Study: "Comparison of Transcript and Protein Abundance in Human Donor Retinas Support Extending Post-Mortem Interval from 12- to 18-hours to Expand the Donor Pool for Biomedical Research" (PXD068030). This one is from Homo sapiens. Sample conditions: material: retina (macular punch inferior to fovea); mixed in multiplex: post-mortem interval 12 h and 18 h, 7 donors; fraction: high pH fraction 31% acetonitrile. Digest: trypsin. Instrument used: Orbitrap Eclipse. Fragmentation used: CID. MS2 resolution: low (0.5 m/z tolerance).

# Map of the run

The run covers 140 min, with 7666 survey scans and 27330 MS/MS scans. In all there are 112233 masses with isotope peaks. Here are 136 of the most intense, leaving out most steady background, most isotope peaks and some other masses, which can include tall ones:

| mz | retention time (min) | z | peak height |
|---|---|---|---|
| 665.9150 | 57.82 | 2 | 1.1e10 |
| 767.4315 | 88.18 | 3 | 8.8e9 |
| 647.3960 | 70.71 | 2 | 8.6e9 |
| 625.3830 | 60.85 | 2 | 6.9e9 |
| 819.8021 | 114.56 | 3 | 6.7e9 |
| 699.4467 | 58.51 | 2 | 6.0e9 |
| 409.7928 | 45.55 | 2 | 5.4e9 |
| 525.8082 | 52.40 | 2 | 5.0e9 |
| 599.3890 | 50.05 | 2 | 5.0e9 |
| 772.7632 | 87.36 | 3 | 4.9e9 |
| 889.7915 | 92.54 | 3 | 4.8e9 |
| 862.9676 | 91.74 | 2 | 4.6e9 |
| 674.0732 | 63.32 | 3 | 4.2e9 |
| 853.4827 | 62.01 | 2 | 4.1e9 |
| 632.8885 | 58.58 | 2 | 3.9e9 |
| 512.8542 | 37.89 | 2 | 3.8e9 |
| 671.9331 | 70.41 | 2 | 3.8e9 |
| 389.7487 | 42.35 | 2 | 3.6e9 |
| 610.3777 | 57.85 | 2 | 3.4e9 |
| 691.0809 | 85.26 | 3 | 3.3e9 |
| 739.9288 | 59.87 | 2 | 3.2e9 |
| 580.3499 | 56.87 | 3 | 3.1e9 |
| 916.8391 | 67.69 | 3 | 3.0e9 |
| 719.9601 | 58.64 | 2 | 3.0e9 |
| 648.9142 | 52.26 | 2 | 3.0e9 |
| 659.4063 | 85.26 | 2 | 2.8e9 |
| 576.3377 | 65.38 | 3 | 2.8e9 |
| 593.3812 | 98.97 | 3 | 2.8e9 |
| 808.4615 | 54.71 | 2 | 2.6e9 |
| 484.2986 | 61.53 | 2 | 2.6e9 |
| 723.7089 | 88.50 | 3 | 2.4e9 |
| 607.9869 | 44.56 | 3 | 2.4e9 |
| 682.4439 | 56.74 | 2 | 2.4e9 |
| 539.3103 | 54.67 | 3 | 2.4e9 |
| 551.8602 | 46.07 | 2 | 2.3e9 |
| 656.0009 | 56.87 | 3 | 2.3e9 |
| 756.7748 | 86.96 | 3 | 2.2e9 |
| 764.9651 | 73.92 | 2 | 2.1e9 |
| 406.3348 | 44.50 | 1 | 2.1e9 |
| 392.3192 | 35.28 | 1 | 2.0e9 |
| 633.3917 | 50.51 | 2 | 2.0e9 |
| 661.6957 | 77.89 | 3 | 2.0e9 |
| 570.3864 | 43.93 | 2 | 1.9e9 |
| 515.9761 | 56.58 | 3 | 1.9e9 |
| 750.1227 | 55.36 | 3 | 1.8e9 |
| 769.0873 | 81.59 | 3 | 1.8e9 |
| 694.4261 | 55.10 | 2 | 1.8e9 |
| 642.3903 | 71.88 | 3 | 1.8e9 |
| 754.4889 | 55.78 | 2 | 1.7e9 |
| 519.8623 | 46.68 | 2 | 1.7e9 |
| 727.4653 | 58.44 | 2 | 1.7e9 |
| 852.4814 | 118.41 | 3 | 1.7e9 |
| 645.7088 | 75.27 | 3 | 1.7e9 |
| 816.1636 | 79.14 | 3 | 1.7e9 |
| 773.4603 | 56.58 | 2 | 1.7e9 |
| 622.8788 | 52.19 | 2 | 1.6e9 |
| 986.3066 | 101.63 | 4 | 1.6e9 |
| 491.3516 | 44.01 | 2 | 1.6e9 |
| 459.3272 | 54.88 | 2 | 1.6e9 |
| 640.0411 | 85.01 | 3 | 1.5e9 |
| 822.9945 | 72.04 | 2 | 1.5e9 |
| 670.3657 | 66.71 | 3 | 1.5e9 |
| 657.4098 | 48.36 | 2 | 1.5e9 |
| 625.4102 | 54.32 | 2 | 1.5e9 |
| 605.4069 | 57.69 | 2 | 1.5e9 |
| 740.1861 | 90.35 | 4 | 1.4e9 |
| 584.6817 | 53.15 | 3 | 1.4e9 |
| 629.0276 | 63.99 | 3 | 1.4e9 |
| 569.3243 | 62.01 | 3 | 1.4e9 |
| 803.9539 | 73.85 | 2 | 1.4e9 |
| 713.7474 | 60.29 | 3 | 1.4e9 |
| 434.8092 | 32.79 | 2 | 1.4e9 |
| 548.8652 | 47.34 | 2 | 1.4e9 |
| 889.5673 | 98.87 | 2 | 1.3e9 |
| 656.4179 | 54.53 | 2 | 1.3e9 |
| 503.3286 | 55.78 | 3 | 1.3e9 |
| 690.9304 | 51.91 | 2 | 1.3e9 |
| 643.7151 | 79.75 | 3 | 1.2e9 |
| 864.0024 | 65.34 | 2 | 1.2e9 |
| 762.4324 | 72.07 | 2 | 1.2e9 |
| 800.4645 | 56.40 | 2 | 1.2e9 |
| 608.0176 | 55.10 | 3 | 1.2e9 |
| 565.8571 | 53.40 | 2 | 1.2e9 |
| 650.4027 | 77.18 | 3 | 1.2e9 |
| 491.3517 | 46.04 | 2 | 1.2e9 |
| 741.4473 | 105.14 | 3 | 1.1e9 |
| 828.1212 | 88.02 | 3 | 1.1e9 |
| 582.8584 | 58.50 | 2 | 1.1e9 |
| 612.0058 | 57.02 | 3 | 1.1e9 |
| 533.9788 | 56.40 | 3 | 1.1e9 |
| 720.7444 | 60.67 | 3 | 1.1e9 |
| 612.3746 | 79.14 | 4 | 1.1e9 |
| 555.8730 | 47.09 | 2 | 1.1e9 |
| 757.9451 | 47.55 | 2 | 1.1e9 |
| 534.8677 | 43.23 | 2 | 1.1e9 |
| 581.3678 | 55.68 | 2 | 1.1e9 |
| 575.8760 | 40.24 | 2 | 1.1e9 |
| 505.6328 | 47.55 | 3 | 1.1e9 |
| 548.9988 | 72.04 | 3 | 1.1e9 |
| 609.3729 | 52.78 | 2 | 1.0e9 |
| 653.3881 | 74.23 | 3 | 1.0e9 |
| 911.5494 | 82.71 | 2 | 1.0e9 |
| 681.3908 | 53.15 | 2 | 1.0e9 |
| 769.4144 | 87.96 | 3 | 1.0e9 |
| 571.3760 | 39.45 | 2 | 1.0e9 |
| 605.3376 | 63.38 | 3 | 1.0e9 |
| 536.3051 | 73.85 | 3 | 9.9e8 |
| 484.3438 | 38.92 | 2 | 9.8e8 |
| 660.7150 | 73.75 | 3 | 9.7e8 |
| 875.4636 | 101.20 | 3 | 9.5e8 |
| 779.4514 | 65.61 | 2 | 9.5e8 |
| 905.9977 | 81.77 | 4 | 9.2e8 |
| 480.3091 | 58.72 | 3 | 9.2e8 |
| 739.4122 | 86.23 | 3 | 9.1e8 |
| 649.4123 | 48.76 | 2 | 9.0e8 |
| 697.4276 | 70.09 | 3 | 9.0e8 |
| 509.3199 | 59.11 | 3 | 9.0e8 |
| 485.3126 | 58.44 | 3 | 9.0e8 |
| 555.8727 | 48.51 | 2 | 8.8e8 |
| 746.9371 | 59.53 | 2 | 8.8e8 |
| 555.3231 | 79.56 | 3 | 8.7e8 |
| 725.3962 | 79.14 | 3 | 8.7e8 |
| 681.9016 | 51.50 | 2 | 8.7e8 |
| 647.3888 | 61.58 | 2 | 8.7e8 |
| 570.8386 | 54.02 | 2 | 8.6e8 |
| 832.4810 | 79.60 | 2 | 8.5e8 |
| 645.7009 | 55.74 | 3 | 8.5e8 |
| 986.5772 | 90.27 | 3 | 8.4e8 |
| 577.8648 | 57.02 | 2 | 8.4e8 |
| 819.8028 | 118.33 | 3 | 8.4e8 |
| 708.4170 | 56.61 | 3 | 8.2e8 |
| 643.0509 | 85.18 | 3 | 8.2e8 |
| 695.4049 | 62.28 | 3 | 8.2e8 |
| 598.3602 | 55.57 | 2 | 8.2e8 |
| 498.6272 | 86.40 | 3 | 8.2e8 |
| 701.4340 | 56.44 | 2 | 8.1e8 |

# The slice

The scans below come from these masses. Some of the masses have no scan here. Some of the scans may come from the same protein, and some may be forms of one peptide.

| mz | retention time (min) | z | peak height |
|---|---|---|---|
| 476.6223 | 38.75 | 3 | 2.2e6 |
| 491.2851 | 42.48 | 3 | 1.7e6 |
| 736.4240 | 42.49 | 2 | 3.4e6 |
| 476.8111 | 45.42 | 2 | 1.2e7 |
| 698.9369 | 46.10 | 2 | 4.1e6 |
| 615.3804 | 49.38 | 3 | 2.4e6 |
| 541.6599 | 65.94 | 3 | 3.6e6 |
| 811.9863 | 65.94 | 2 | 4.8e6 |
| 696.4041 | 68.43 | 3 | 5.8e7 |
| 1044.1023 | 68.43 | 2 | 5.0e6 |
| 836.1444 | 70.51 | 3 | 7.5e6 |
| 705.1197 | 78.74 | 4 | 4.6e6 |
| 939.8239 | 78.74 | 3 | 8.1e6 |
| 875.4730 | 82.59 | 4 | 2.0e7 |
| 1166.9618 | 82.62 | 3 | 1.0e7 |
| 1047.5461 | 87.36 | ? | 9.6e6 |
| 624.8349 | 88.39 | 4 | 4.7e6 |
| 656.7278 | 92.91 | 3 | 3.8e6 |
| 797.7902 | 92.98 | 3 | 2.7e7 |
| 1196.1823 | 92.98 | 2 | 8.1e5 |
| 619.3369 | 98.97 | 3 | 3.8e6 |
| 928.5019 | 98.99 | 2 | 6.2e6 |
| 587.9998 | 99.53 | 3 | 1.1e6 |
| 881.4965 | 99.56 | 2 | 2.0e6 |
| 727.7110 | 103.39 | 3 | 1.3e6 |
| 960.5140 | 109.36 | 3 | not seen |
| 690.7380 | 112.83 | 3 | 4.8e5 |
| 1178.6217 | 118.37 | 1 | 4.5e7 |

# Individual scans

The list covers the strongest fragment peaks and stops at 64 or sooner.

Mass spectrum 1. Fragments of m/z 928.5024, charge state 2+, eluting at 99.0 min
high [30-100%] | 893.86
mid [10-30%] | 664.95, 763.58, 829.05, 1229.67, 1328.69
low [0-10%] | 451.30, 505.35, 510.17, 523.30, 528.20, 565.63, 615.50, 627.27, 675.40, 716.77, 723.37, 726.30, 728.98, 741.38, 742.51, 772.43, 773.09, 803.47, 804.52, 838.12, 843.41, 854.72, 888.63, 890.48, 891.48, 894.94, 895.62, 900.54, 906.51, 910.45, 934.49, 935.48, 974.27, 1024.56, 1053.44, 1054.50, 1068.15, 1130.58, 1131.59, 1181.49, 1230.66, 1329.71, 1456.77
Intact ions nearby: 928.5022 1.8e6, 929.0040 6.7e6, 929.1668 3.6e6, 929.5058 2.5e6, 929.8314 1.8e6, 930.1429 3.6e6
Annotation: 528.20 is y4; 627.27 is y5; 726.30 is y6; 1053.44 is y9; 675.40 is b4; 803.47 is b5; 934.49 is b6; 1130.58 is b8; 1229.67 is b9; 1328.69 is b10; 1456.77 is b11; 804.52 is b5 iso1; 935.48 is b6 iso1; 1054.50 is y9 iso1; 1131.59 is b8 iso1; 1230.66 is b9 iso1; 1329.71 is b10 iso1
Candidate: (tmtpro)-SLGLQMPVVVQSMY
Posterior probability: 99%
Also possible: nothing close
Source protein: Phytanoyl-CoA dioxygenase domain-containing protein 1 (PHYHD1, Q5SRE7)

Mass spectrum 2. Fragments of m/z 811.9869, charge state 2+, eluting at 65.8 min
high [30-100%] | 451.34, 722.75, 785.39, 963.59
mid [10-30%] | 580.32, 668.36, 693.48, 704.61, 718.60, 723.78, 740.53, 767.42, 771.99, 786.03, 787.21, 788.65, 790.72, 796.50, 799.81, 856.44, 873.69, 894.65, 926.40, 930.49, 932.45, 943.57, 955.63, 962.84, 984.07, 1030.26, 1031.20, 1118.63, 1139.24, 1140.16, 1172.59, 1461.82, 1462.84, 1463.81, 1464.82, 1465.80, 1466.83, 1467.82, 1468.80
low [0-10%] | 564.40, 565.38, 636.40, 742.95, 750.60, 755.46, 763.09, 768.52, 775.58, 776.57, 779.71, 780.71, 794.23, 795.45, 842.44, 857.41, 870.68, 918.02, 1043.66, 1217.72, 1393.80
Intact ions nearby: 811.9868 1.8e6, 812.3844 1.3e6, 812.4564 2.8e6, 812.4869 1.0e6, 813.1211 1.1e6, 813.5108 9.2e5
Annotation: 451.34 is y1; 580.32 is y2; 693.48 is y3; 856.44 is y4; 955.63 is y5; 1118.63 is y6; 1217.72 is y7; 668.36 is b3; 767.42 is b4; 930.49 is b5; 1043.66 is b6; 1172.59 is b7; 768.52 is b4 iso1; 857.41 is y4 iso1
Candidate: (tmtpro)-TVYVYLEK(tmtpro)
Posterior probability: 99%
Also possible: nothing close
Source protein: Cohesin subunit SA-2 (STAG2, Q8N3U4)

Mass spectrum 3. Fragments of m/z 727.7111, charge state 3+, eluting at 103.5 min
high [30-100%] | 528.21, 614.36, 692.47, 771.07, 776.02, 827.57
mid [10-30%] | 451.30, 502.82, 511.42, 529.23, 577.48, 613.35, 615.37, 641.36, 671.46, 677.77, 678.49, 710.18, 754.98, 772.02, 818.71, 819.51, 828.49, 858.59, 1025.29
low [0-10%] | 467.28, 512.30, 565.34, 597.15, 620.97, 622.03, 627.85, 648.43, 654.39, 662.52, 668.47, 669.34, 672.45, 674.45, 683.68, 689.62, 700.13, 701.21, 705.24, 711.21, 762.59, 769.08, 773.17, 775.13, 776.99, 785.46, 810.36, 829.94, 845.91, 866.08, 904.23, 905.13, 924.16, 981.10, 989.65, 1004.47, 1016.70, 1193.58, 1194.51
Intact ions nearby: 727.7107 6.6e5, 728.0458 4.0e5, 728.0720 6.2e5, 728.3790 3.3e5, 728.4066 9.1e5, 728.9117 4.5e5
Annotation: 528.21 is y5; 641.36 is y6; 577.48 is b8^2; 620.97 is b9^2; 677.77 is b10^2; 771.07 is b11^2; 989.65 is b15^2; 1025.29 is b16^2; 810.36 is y7-NH3; 1004.47 is b7-H2O; 818.71 is b12-H2O^2; 827.57 is y7 or b12^2; 529.23 is y5 iso1
Candidate: (tmtpro)-LSSDTTLMSNWLPLNAN
Posterior probability: 60%
Also possible: nothing close
Source protein: Antigen peptide transporter 2 (TAP2, Q03519), if the peptide is right

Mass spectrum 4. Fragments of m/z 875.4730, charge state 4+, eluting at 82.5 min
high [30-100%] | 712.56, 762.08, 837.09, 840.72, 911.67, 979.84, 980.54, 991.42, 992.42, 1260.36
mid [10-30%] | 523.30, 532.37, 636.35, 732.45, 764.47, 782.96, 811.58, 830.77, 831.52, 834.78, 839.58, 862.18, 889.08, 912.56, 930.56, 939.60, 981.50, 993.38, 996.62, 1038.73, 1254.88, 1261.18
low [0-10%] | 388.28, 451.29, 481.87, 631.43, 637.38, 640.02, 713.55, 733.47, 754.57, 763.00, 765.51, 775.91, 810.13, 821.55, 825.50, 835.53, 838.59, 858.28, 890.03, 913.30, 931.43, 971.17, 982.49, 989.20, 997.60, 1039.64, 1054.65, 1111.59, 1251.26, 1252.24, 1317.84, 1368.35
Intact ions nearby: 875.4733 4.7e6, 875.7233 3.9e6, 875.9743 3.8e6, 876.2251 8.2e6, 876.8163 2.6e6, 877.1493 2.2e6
Annotation: 991.42 is y8; 712.56 is y9^2; 762.08 is y10^2; 811.58 is y11^2; 862.18 is y12^2; 911.67 is y13^2; 996.62 is y15^2; 1260.36 is y20^2; 840.72 is y20^3; 1317.84 is y21^2; 1368.35 is y22^2; 523.30 is b2; 636.35 is b3; 764.47 is b4; 980.54 is b6; 782.96 is b12^2; 839.58 is b13^2; 889.08 is b14^2; 939.60 is b15^2; 989.20 is b16^2; 1038.73 is b17^2; 1254.88 is b18^2; 1251.26 is y20-H2O^2; 930.56 is b15-H2O^2; 979.84 is b16-H2O^2; 637.38 is b3 iso1; 765.51 is b4 iso1; 981.50 is b6 iso1; 992.42 is y8 iso1
Candidate: (tmtpro)-FAIQTDPNSNDGLVTVVK(tmtpro)PIDFETNR
Posterior probability: 99%
Also possible: nothing close
Source protein: Cadherin-2 (CDH2, P19022)

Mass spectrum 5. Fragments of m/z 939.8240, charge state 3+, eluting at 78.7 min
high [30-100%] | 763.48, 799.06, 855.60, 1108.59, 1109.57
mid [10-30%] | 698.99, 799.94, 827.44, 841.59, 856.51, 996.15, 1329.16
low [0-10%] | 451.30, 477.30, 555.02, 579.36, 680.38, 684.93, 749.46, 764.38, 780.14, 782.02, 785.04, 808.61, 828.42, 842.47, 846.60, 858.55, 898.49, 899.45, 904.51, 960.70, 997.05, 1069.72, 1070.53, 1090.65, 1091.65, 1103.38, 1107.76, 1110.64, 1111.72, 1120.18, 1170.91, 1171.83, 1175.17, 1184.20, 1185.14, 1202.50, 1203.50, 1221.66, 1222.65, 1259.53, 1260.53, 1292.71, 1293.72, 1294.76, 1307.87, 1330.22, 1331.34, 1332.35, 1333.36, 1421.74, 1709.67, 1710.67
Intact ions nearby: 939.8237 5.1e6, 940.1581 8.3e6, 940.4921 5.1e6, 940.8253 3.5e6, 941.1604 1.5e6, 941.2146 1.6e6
Annotation: 451.30 is y1; 579.36 is y2; 680.38 is y3; 827.44 is y4; 898.49 is y5; 1108.59 is y7; 1221.66 is y8; 1292.71 is y9; 1421.74 is y10; 780.14 is y11^2; 808.61 is y12^2; 477.30 is b2; 1103.38 is b7; 1202.50 is b8; 1259.53 is b9; 698.99 is b10^2; 763.48 is b11^2; 799.06 is b12^2; 1709.67 is b13; 855.60 is b13^2; 996.15 is b16^2; 1069.72 is b17^2; 1120.18 is b18^2; 1184.20 is b19^2; 1090.65 is y7-H2O; 828.42 is y4 iso1; 899.45 is y5 iso1; 1109.57 is y7 iso1; 1203.50 is b8 iso1; 1222.65 is y8 iso1; 1260.53 is b9 iso1; 1293.72 is y9 iso1; 1710.67 is b13 iso1
Candidate: (tmtpro)-GDTFSC(cam)MVGHEALPLAFTQK(tmtpro)
Posterior probability: 99%
Also possible: nothing close
Source protein: Immunoglobulin heavy constant alpha 1 (IGHA1, P01876)

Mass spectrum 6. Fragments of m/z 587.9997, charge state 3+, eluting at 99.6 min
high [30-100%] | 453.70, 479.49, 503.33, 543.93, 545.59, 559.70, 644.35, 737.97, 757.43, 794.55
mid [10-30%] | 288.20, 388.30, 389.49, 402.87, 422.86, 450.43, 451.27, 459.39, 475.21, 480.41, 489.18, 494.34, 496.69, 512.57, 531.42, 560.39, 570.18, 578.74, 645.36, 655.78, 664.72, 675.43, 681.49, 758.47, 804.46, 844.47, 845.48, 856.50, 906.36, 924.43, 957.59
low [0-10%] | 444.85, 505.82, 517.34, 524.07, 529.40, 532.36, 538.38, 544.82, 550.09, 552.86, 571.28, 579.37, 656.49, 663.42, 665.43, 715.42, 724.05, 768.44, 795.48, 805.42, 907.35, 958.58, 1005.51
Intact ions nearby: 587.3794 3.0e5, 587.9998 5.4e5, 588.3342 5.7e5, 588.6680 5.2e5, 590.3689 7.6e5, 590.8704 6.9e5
Annotation: 288.20 is y2; 529.40 is y4; 644.35 is y5; 757.43 is y6; 856.50 is y7; 550.09 is y9^2; 663.42 is b3; 906.36 is b5; 1005.51 is b6; 503.33 is b6^2; 559.70 is b7^2; 681.49 is b9^2; 737.97 is b10^2; 794.55 is b11^2; 758.47 is y6 iso1; 907.35 is b5 iso1
Candidate: (tmtpro)-LNMDQVLDQILR
Posterior probability: 90%
Also possible: nothing close
Source protein: F-box only protein 38 (FBXO38, Q6PIJ6)

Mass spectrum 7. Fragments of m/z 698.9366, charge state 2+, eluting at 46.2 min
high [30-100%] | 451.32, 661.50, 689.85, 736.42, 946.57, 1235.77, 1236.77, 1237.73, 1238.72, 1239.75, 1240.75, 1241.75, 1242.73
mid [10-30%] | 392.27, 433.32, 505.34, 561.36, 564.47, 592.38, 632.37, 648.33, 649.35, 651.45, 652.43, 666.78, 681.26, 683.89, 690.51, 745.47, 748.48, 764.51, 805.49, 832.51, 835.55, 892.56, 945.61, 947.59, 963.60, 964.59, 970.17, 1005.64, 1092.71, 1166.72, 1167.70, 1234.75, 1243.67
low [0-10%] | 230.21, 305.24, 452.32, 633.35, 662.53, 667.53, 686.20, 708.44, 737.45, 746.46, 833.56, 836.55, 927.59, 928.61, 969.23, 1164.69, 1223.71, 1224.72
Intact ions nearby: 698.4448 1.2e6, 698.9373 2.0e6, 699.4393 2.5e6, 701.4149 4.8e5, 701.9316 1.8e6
Annotation: 451.32 is y1; 661.50 is y3; 748.48 is y4; 805.49 is y5; 892.56 is y6; 1005.64 is y7; 392.27 is b1; 505.34 is b2; 592.38 is b3; 736.42 is b5; 946.57 is b7; 433.32 is y1-H2O; 708.44 is a5; 564.47 is y2 or a3; 689.85 is p-H2O^2; 452.32 is y1 iso1; 662.53 is y3 iso1; 737.45 is b5 iso1; 947.59 is b7 iso1
Candidate: (tmtpro)-SLSGSPLK(tmtpro)
Posterior probability: 99%
Also possible: nothing close
Source protein: Tyrosine-protein kinase BAZ1B (BAZ1B, Q9UIG0)

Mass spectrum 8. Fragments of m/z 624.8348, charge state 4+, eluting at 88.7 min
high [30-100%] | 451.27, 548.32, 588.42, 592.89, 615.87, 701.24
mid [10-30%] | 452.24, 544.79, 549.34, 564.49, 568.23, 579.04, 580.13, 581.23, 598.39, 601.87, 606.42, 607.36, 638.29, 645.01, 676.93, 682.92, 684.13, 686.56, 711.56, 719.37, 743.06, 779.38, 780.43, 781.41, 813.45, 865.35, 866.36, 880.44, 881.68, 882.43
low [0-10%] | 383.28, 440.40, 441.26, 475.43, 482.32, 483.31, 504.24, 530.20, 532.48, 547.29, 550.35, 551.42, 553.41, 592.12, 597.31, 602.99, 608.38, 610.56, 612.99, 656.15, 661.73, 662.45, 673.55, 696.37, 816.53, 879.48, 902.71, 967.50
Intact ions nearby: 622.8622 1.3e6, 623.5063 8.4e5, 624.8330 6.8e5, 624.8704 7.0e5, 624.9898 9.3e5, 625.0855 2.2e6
Annotation: 451.27 is y1; 564.49 is y2; 686.56 is y9^2; 743.06 is y10^2; 816.53 is y11^2; 902.71 is y13^2; 580.13 is b2; 865.35 is b5; 696.37 is b9^2; 813.45 is b11^2; 588.42 is b12^3; 612.99 is y8-H2O^2; 452.24 is y1 iso1
Candidate: (tmtpro)-DC(cam)LGDFIEHYAHLGLK(tmtpro)
Posterior probability: 98%
Also possible: nothing close
Source protein: Purine-rich element-binding protein gamma (PURG, Q9UJV8)

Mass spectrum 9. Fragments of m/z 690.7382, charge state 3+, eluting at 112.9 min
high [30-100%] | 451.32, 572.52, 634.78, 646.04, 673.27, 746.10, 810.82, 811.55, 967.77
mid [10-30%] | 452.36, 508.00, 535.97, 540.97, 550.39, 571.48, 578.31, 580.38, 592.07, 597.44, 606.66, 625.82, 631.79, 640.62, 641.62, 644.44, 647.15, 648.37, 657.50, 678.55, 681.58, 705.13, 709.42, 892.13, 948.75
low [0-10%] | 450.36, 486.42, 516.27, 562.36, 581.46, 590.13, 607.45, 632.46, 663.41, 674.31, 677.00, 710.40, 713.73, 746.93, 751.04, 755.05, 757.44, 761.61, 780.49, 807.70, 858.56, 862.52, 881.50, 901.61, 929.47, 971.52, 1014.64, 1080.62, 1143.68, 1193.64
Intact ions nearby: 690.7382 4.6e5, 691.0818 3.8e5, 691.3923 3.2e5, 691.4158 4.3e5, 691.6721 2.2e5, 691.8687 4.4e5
Annotation: 451.32 is y1; 580.38 is y2; 709.42 is y3; 780.49 is y4; 901.61 is b6; 1014.64 is b7; 508.00 is b7^2; 1143.68 is b8; 572.52 is b8^2; 646.04 is b9^2; 681.58 is b10^2; 746.10 is b11^2; 810.82 is b12^2; 562.36 is y2-H2O; 452.36 is y1 iso1; 581.46 is y2 iso1; 710.40 is y3 iso1
Candidate: (tmtpro)-EGLLALLEFAEEK(tmtpro)
Posterior probability: 99%
Also possible: nothing close
Source protein: Ornithine decarboxylase antizyme 2 (OAZ2, O95190)

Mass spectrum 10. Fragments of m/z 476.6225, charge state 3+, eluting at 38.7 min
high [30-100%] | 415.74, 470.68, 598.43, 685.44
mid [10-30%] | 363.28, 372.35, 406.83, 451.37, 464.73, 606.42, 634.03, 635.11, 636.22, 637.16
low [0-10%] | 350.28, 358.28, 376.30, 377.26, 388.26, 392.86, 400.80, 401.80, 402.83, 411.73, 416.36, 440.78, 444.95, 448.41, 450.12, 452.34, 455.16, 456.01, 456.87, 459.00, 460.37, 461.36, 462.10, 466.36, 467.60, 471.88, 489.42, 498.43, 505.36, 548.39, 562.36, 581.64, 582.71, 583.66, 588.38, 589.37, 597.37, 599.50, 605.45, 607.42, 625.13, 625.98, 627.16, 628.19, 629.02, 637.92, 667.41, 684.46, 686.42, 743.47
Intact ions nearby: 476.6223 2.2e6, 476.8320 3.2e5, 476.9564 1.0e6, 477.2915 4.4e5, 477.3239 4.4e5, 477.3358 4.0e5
Annotation: 451.37 is y1; 598.43 is y2; 685.44 is y3; 411.73 is y4^2; 505.36 is b2; 606.42 is b3; 743.47 is b4; 372.35 is b4^2; 415.74 is b5^2; 363.28 is b4-H2O^2; 406.83 is b5-H2O^2; 470.68 is p-H2O^3; 452.34 is y1 iso1; 599.50 is y2 iso1; 607.42 is b3 iso1; 686.42 is y3 iso1
Candidate: (tmtpro)-SITHSFK(tmtpro)
Posterior probability: 80%
Also possible: (tmtpro)-SLTHSFK(tmtpro) (15%)
Source protein: Phytanoyl-CoA dioxygenase domain-containing protein 1 (PHYHD1, Q5SRE7) (or a close relative)

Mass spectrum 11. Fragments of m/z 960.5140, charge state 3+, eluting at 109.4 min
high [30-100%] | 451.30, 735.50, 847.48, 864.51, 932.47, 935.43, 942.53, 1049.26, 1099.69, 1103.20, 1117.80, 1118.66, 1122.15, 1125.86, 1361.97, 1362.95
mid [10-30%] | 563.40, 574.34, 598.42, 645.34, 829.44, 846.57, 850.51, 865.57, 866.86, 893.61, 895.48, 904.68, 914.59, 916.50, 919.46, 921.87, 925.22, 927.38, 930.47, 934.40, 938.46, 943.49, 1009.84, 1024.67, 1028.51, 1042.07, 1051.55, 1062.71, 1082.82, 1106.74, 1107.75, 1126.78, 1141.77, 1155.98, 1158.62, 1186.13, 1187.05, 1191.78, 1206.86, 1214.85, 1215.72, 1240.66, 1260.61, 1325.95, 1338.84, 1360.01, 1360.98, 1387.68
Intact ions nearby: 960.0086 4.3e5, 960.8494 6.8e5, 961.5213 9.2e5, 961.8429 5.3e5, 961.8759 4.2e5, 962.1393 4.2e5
Annotation: 451.30 is y1; 598.42 is y2; 735.50 is y3; 864.51 is y4; 1191.78 is y7; 1106.74 is y17^2; 1206.86 is y19^2; 895.48 is b6; 1024.67 is b7; 1387.68 is b10; 1141.77 is b18^2; 847.48 is y4-NH3; 893.61 is b14-H2O^2; 865.57 is y4 iso1
Candidate: (tmtpro)-YTVGGLETFDSLTDLVEHFK(tmtpro)
Posterior probability: 99%
Also possible: nothing close
Source protein: Tyrosine-protein phosphatase non-receptor type 6 (PTPN6, P29350)

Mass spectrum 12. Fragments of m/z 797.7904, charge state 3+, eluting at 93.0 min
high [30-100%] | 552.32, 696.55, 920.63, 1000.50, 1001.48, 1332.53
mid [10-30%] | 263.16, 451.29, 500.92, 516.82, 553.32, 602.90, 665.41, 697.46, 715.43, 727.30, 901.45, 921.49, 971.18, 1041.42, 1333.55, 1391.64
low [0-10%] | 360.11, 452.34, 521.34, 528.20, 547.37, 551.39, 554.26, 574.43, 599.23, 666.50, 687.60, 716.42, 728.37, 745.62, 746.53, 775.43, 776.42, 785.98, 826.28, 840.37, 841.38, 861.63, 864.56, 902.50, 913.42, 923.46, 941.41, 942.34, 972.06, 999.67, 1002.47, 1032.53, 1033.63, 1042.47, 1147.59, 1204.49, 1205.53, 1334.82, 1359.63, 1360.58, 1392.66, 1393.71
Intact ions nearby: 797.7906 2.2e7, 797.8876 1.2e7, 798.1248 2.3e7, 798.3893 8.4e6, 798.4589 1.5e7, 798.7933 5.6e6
Annotation: 451.29 is y1; 552.32 is y2; 665.41 is y3; 864.56 is y5; 1032.53 is y7; 516.82 is y7^2; 1147.59 is y8; 574.43 is y8^2; 1391.64 is y10; 696.55 is y10^2; 923.46 is y14^2; 547.37 is b2; 715.43 is b4; 901.45 is b5; 1000.50 is b6; 500.92 is b6^2; 1359.63 is b9; 920.63 is b14^2; 775.43 is y4-H2O; 776.42 is y4-NH3; 971.18 is b15^2 or y15-NH3^2; 452.34 is y1 iso1; 553.32 is y2 iso1; 666.50 is y3 iso1; 716.42 is b4 iso1; 902.50 is b5 iso1; 1001.48 is b6 iso1; 1033.63 is y7 iso1; 1360.58 is b9 iso1; 1392.66 is y10 iso1
Candidate: (tmtpro)-EIPAWVPFDPAAQITK(tmtpro)
Posterior probability: 99%
Also possible: nothing close
Source protein: Zinc-alpha-2-glycoprotein (AZGP1, P25311)

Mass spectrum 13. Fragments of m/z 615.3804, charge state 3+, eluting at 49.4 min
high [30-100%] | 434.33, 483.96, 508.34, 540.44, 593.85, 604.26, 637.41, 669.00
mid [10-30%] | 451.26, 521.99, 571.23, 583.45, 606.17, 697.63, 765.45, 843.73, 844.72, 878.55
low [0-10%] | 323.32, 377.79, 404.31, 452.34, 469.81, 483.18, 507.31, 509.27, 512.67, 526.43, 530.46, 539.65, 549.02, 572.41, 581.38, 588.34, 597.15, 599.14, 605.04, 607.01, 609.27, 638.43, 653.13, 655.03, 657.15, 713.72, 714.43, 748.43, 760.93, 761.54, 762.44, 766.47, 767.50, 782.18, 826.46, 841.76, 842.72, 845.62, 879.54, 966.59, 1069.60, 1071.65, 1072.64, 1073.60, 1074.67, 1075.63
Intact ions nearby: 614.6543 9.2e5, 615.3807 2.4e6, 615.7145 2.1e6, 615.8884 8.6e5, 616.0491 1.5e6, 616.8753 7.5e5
Annotation: 451.26 is y1; 508.34 is y2; 637.41 is y3; 765.45 is y4; 878.55 is y5; 377.79 is b4^2; 434.33 is b5^2; 966.59 is b6; 483.96 is b6^2; 540.44 is b7^2; 604.26 is b8^2; 669.00 is b9^2; 697.63 is b10^2; 748.43 is y4-NH3; 452.34 is y1 iso1; 509.27 is y2 iso1; 638.43 is y3 iso1; 766.47 is y4 iso1; 879.54 is y5 iso1
Candidate: (tmtpro)-AHQILVLQEGK(tmtpro)
Posterior probability: 99%
Also possible: nothing close
Source protein: Antigen peptide transporter 2 (TAP2, Q03519)

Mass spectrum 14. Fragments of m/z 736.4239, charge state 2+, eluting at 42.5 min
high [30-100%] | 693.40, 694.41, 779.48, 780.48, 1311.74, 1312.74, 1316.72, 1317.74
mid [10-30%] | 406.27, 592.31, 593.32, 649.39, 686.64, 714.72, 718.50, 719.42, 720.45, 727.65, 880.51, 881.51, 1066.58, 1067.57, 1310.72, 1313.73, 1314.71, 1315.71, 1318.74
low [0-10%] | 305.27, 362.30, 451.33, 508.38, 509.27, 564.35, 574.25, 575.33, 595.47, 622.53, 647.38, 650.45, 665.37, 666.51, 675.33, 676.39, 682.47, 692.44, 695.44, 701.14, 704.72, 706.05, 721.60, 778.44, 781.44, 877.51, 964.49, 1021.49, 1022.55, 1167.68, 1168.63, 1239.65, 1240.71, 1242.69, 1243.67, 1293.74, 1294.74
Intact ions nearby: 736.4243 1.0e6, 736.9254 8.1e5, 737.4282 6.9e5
Annotation: 451.33 is y1; 508.38 is y2; 595.47 is y3; 682.47 is y4; 779.48 is y5; 880.51 is y6; 1066.58 is y7; 406.27 is b1; 592.31 is b2; 693.40 is b3; 877.51 is b5; 964.49 is b6; 1021.49 is b7; 574.25 is b2-H2O; 675.33 is b3-H2O; 564.35 is a2; 727.65 is p-H2O^2; 509.27 is y2 iso1; 694.41 is b3 iso1; 780.48 is y5 iso1; 881.51 is y6 iso1
Candidate: (tmtpro)-TWTPSSGK(tmtpro)
Posterior probability: 99%
Also possible: nothing close
Source protein: Immunoglobulin heavy constant alpha 1 (IGHA1, P01876) (or a close relative)

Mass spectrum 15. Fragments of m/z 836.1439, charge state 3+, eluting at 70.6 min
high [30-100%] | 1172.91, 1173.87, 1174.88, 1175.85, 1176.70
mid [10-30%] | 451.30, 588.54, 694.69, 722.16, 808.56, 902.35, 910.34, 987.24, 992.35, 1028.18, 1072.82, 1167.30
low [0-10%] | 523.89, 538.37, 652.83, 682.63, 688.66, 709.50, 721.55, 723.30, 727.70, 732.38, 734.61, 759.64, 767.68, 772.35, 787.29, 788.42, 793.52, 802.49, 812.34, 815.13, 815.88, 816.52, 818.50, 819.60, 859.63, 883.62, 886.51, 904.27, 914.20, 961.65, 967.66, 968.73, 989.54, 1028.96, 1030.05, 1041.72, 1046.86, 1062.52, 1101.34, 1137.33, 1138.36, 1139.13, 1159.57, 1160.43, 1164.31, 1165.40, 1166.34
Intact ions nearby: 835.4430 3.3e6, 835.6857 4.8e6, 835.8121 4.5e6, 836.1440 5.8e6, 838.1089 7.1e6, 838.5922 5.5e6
Annotation: 451.30 is y1; 883.62 is y2; 1046.86 is y3; 523.89 is y3^2; 1175.85 is y4; 588.54 is y4^2; 802.49 is y7^2; 859.63 is y8^2; 967.66 is y10^2; 1072.82 is y12^2; 902.35 is b6; 1028.18 is b12^2; 721.55 is b10-H2O^2; 1176.70 is y4 iso1
Candidate: (tmtpro)-GPLSENWIEEYK(tmtpro)K(tmtpro) at M+1
Posterior probability: 99%
Also possible: nothing close
Source protein: Membrane-associated phosphatidylinositol transfer protein 2 (PITPNM2, Q9BZ72)

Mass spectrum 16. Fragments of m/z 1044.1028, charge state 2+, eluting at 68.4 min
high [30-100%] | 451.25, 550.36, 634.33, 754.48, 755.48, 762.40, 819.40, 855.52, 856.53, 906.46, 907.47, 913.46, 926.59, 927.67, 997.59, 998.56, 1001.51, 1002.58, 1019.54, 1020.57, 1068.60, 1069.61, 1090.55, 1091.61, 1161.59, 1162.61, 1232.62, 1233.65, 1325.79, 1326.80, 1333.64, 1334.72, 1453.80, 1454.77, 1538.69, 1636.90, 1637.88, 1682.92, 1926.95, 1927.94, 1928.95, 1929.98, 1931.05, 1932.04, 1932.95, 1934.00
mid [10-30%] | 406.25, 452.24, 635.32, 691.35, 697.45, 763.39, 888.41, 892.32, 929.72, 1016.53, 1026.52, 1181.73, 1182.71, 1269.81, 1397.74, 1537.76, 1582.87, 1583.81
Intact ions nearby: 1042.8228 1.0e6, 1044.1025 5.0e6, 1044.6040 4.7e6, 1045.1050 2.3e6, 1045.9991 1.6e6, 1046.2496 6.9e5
Annotation: 451.25 is y1; 550.36 is y2; 697.45 is y3; 754.48 is y4; 855.52 is y5; 926.59 is y6; 997.59 is y7; 1068.60 is y8; 1181.73 is y9; 1325.79 is y11; 1453.80 is y13; 1582.87 is y14; 406.25 is b1; 634.33 is b3; 691.35 is b4; 762.40 is b5; 819.40 is b6; 906.46 is b7; 1019.54 is b8; 1090.55 is b9; 1161.59 is b10; 1232.62 is b11; 1333.64 is b12; 1537.76 is b14; 1636.90 is b15; 888.41 is b7-H2O; 1001.51 is b8-H2O; 452.24 is y1 iso1; 635.32 is b3 iso1; 755.48 is y4 iso1; 763.39 is b5 iso1; 856.53 is y5 iso1; 907.47 is b7 iso1; 927.67 is y6 iso1; 998.56 is y7 iso1; 1002.58 is b8-H2O iso1; 1069.61 is y8 iso1; 1091.61 is b9 iso1; 1162.61 is b10 iso1; 1182.71 is y9 iso1; 1233.65 is b11 iso1; 1334.72 is b12 iso1
Candidate: (tmtpro)-TVEGAGSIAAATGFVK(tmtpro)
Posterior probability: 99%
Also possible: nothing close
Source protein: Alpha-synuclein (SNCA, P37840)

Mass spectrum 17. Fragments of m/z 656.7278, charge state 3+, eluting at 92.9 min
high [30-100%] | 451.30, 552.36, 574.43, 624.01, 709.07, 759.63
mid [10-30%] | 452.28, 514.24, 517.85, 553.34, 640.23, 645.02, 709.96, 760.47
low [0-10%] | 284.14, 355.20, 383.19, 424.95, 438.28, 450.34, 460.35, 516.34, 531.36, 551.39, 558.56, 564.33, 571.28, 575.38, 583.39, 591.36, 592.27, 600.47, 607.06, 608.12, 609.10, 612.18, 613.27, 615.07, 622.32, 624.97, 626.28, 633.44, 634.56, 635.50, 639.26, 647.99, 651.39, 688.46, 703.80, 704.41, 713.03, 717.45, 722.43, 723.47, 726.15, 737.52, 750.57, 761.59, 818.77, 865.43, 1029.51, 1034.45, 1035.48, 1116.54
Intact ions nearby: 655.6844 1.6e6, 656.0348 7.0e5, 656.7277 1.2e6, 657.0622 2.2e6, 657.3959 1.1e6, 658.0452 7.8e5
Annotation: 451.30 is y1; 552.36 is y2; 651.39 is y3; 722.43 is y4; 717.45 is b4; 1034.45 is b7; 517.85 is b7^2; 574.43 is b8^2; 624.01 is b9^2; 709.07 is b11^2; 759.63 is b12^2; 633.44 is y3-H2O; 704.41 is y4-H2O; 452.28 is y1 iso1; 553.34 is y2 iso1; 723.47 is y4 iso1; 1035.48 is b7 iso1
Candidate: (tmtpro)-GIIEMADLVAVTK(tmtpro)
Posterior probability: 99%
Also possible: nothing close
Source protein: Methylmalonic aciduria type A protein, mitochondrial (MMAA, Q8IVH4)

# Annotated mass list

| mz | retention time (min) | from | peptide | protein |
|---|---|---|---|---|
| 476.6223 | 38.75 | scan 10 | (tmtpro)-SITHSFK(tmtpro) (I or L uncertain) | PHYHD1 (or a close relative) |
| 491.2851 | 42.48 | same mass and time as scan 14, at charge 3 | (tmtpro)-TWTPSSGK(tmtpro) | IGHA1 (or a close relative) |
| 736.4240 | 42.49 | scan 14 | (tmtpro)-TWTPSSGK(tmtpro) | IGHA1 (or a close relative) |
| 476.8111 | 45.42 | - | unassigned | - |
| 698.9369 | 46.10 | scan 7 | (tmtpro)-SLSGSPLK(tmtpro) | BAZ1B |
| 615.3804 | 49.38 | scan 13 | (tmtpro)-AHQILVLQEGK(tmtpro) | TAP2 |
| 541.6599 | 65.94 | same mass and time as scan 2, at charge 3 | (tmtpro)-TVYVYLEK(tmtpro) | STAG2 |
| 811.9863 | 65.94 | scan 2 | (tmtpro)-TVYVYLEK(tmtpro) | STAG2 |
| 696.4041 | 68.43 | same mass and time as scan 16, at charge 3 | (tmtpro)-TVEGAGSIAAATGFVK(tmtpro) | SNCA |
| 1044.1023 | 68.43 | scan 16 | (tmtpro)-TVEGAGSIAAATGFVK(tmtpro) | SNCA |
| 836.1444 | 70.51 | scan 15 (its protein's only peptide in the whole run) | (tmtpro)-GPLSENWIEEYK(tmtpro)K(tmtpro) at M+1 | PITPNM2 (rests on one peptide) |
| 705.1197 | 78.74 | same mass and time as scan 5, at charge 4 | (tmtpro)-GDTFSC(cam)MVGHEALPLAFTQK(tmtpro) | IGHA1 |
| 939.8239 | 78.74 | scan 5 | (tmtpro)-GDTFSC(cam)MVGHEALPLAFTQK(tmtpro) | IGHA1 |
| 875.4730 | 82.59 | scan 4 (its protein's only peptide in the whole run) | (tmtpro)-FAIQTDPNSNDGLVTVVK(tmtpro)PIDFETNR | CDH2 (rests on one peptide) |
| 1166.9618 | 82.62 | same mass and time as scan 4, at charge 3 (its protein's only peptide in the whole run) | (tmtpro)-FAIQTDPNSNDGLVTVVK(tmtpro)PIDFETNR | CDH2 (rests on one peptide) |
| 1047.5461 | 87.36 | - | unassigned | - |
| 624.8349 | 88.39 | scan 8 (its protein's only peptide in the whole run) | (tmtpro)-DC(cam)LGDFIEHYAHLGLK(tmtpro) | PURG (rests on one peptide) |
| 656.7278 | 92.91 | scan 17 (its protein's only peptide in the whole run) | (tmtpro)-GIIEMADLVAVTK(tmtpro) | MMAA (rests on one peptide) |
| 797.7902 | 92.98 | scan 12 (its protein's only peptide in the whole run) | (tmtpro)-EIPAWVPFDPAAQITK(tmtpro) | AZGP1 (rests on one peptide) |
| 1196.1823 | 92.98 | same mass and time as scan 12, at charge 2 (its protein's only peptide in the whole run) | (tmtpro)-EIPAWVPFDPAAQITK(tmtpro) | AZGP1 (rests on one peptide) |
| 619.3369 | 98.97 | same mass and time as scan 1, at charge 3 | (tmtpro)-SLGLQMPVVVQSMY | PHYHD1 |
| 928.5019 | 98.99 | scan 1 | (tmtpro)-SLGLQMPVVVQSMY | PHYHD1 |
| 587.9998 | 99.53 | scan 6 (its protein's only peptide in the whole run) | (tmtpro)-LNMDQVLDQILR | FBXO38 (rests on one peptide) |
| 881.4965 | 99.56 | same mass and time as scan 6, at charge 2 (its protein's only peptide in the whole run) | (tmtpro)-LNMDQVLDQILR | FBXO38 (rests on one peptide) |
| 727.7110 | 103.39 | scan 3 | (tmtpro)-LSSDTTLMSNWLPLNAN (uncertain) | TAP2, if the peptide is right |
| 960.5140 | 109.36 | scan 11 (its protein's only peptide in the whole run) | (tmtpro)-YTVGGLETFDSLTDLVEHFK(tmtpro) | PTPN6 (rests on one peptide) |
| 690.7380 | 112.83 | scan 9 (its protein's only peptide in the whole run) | (tmtpro)-EGLLALLEFAEEK(tmtpro) | OAZ2 (rests on one peptide) |
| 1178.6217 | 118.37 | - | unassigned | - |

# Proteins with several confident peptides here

- Scans 1 and 10: 2 peptides of Phytanoyl-CoA dioxygenase domain-containing protein 1 (PHYHD1, Q5SRE7). These scans cover residues 116-122 and 129-142 of its 291 residues. 1 of the peptides could also come from a close relative.
- Scans 5 and 14: 2 peptides of Immunoglobulin heavy constant alpha 1 (IGHA1, P01876). These scans cover residues 161-168 and 308-327 of its 398 residues. 1 of the peptides could also come from a close relative.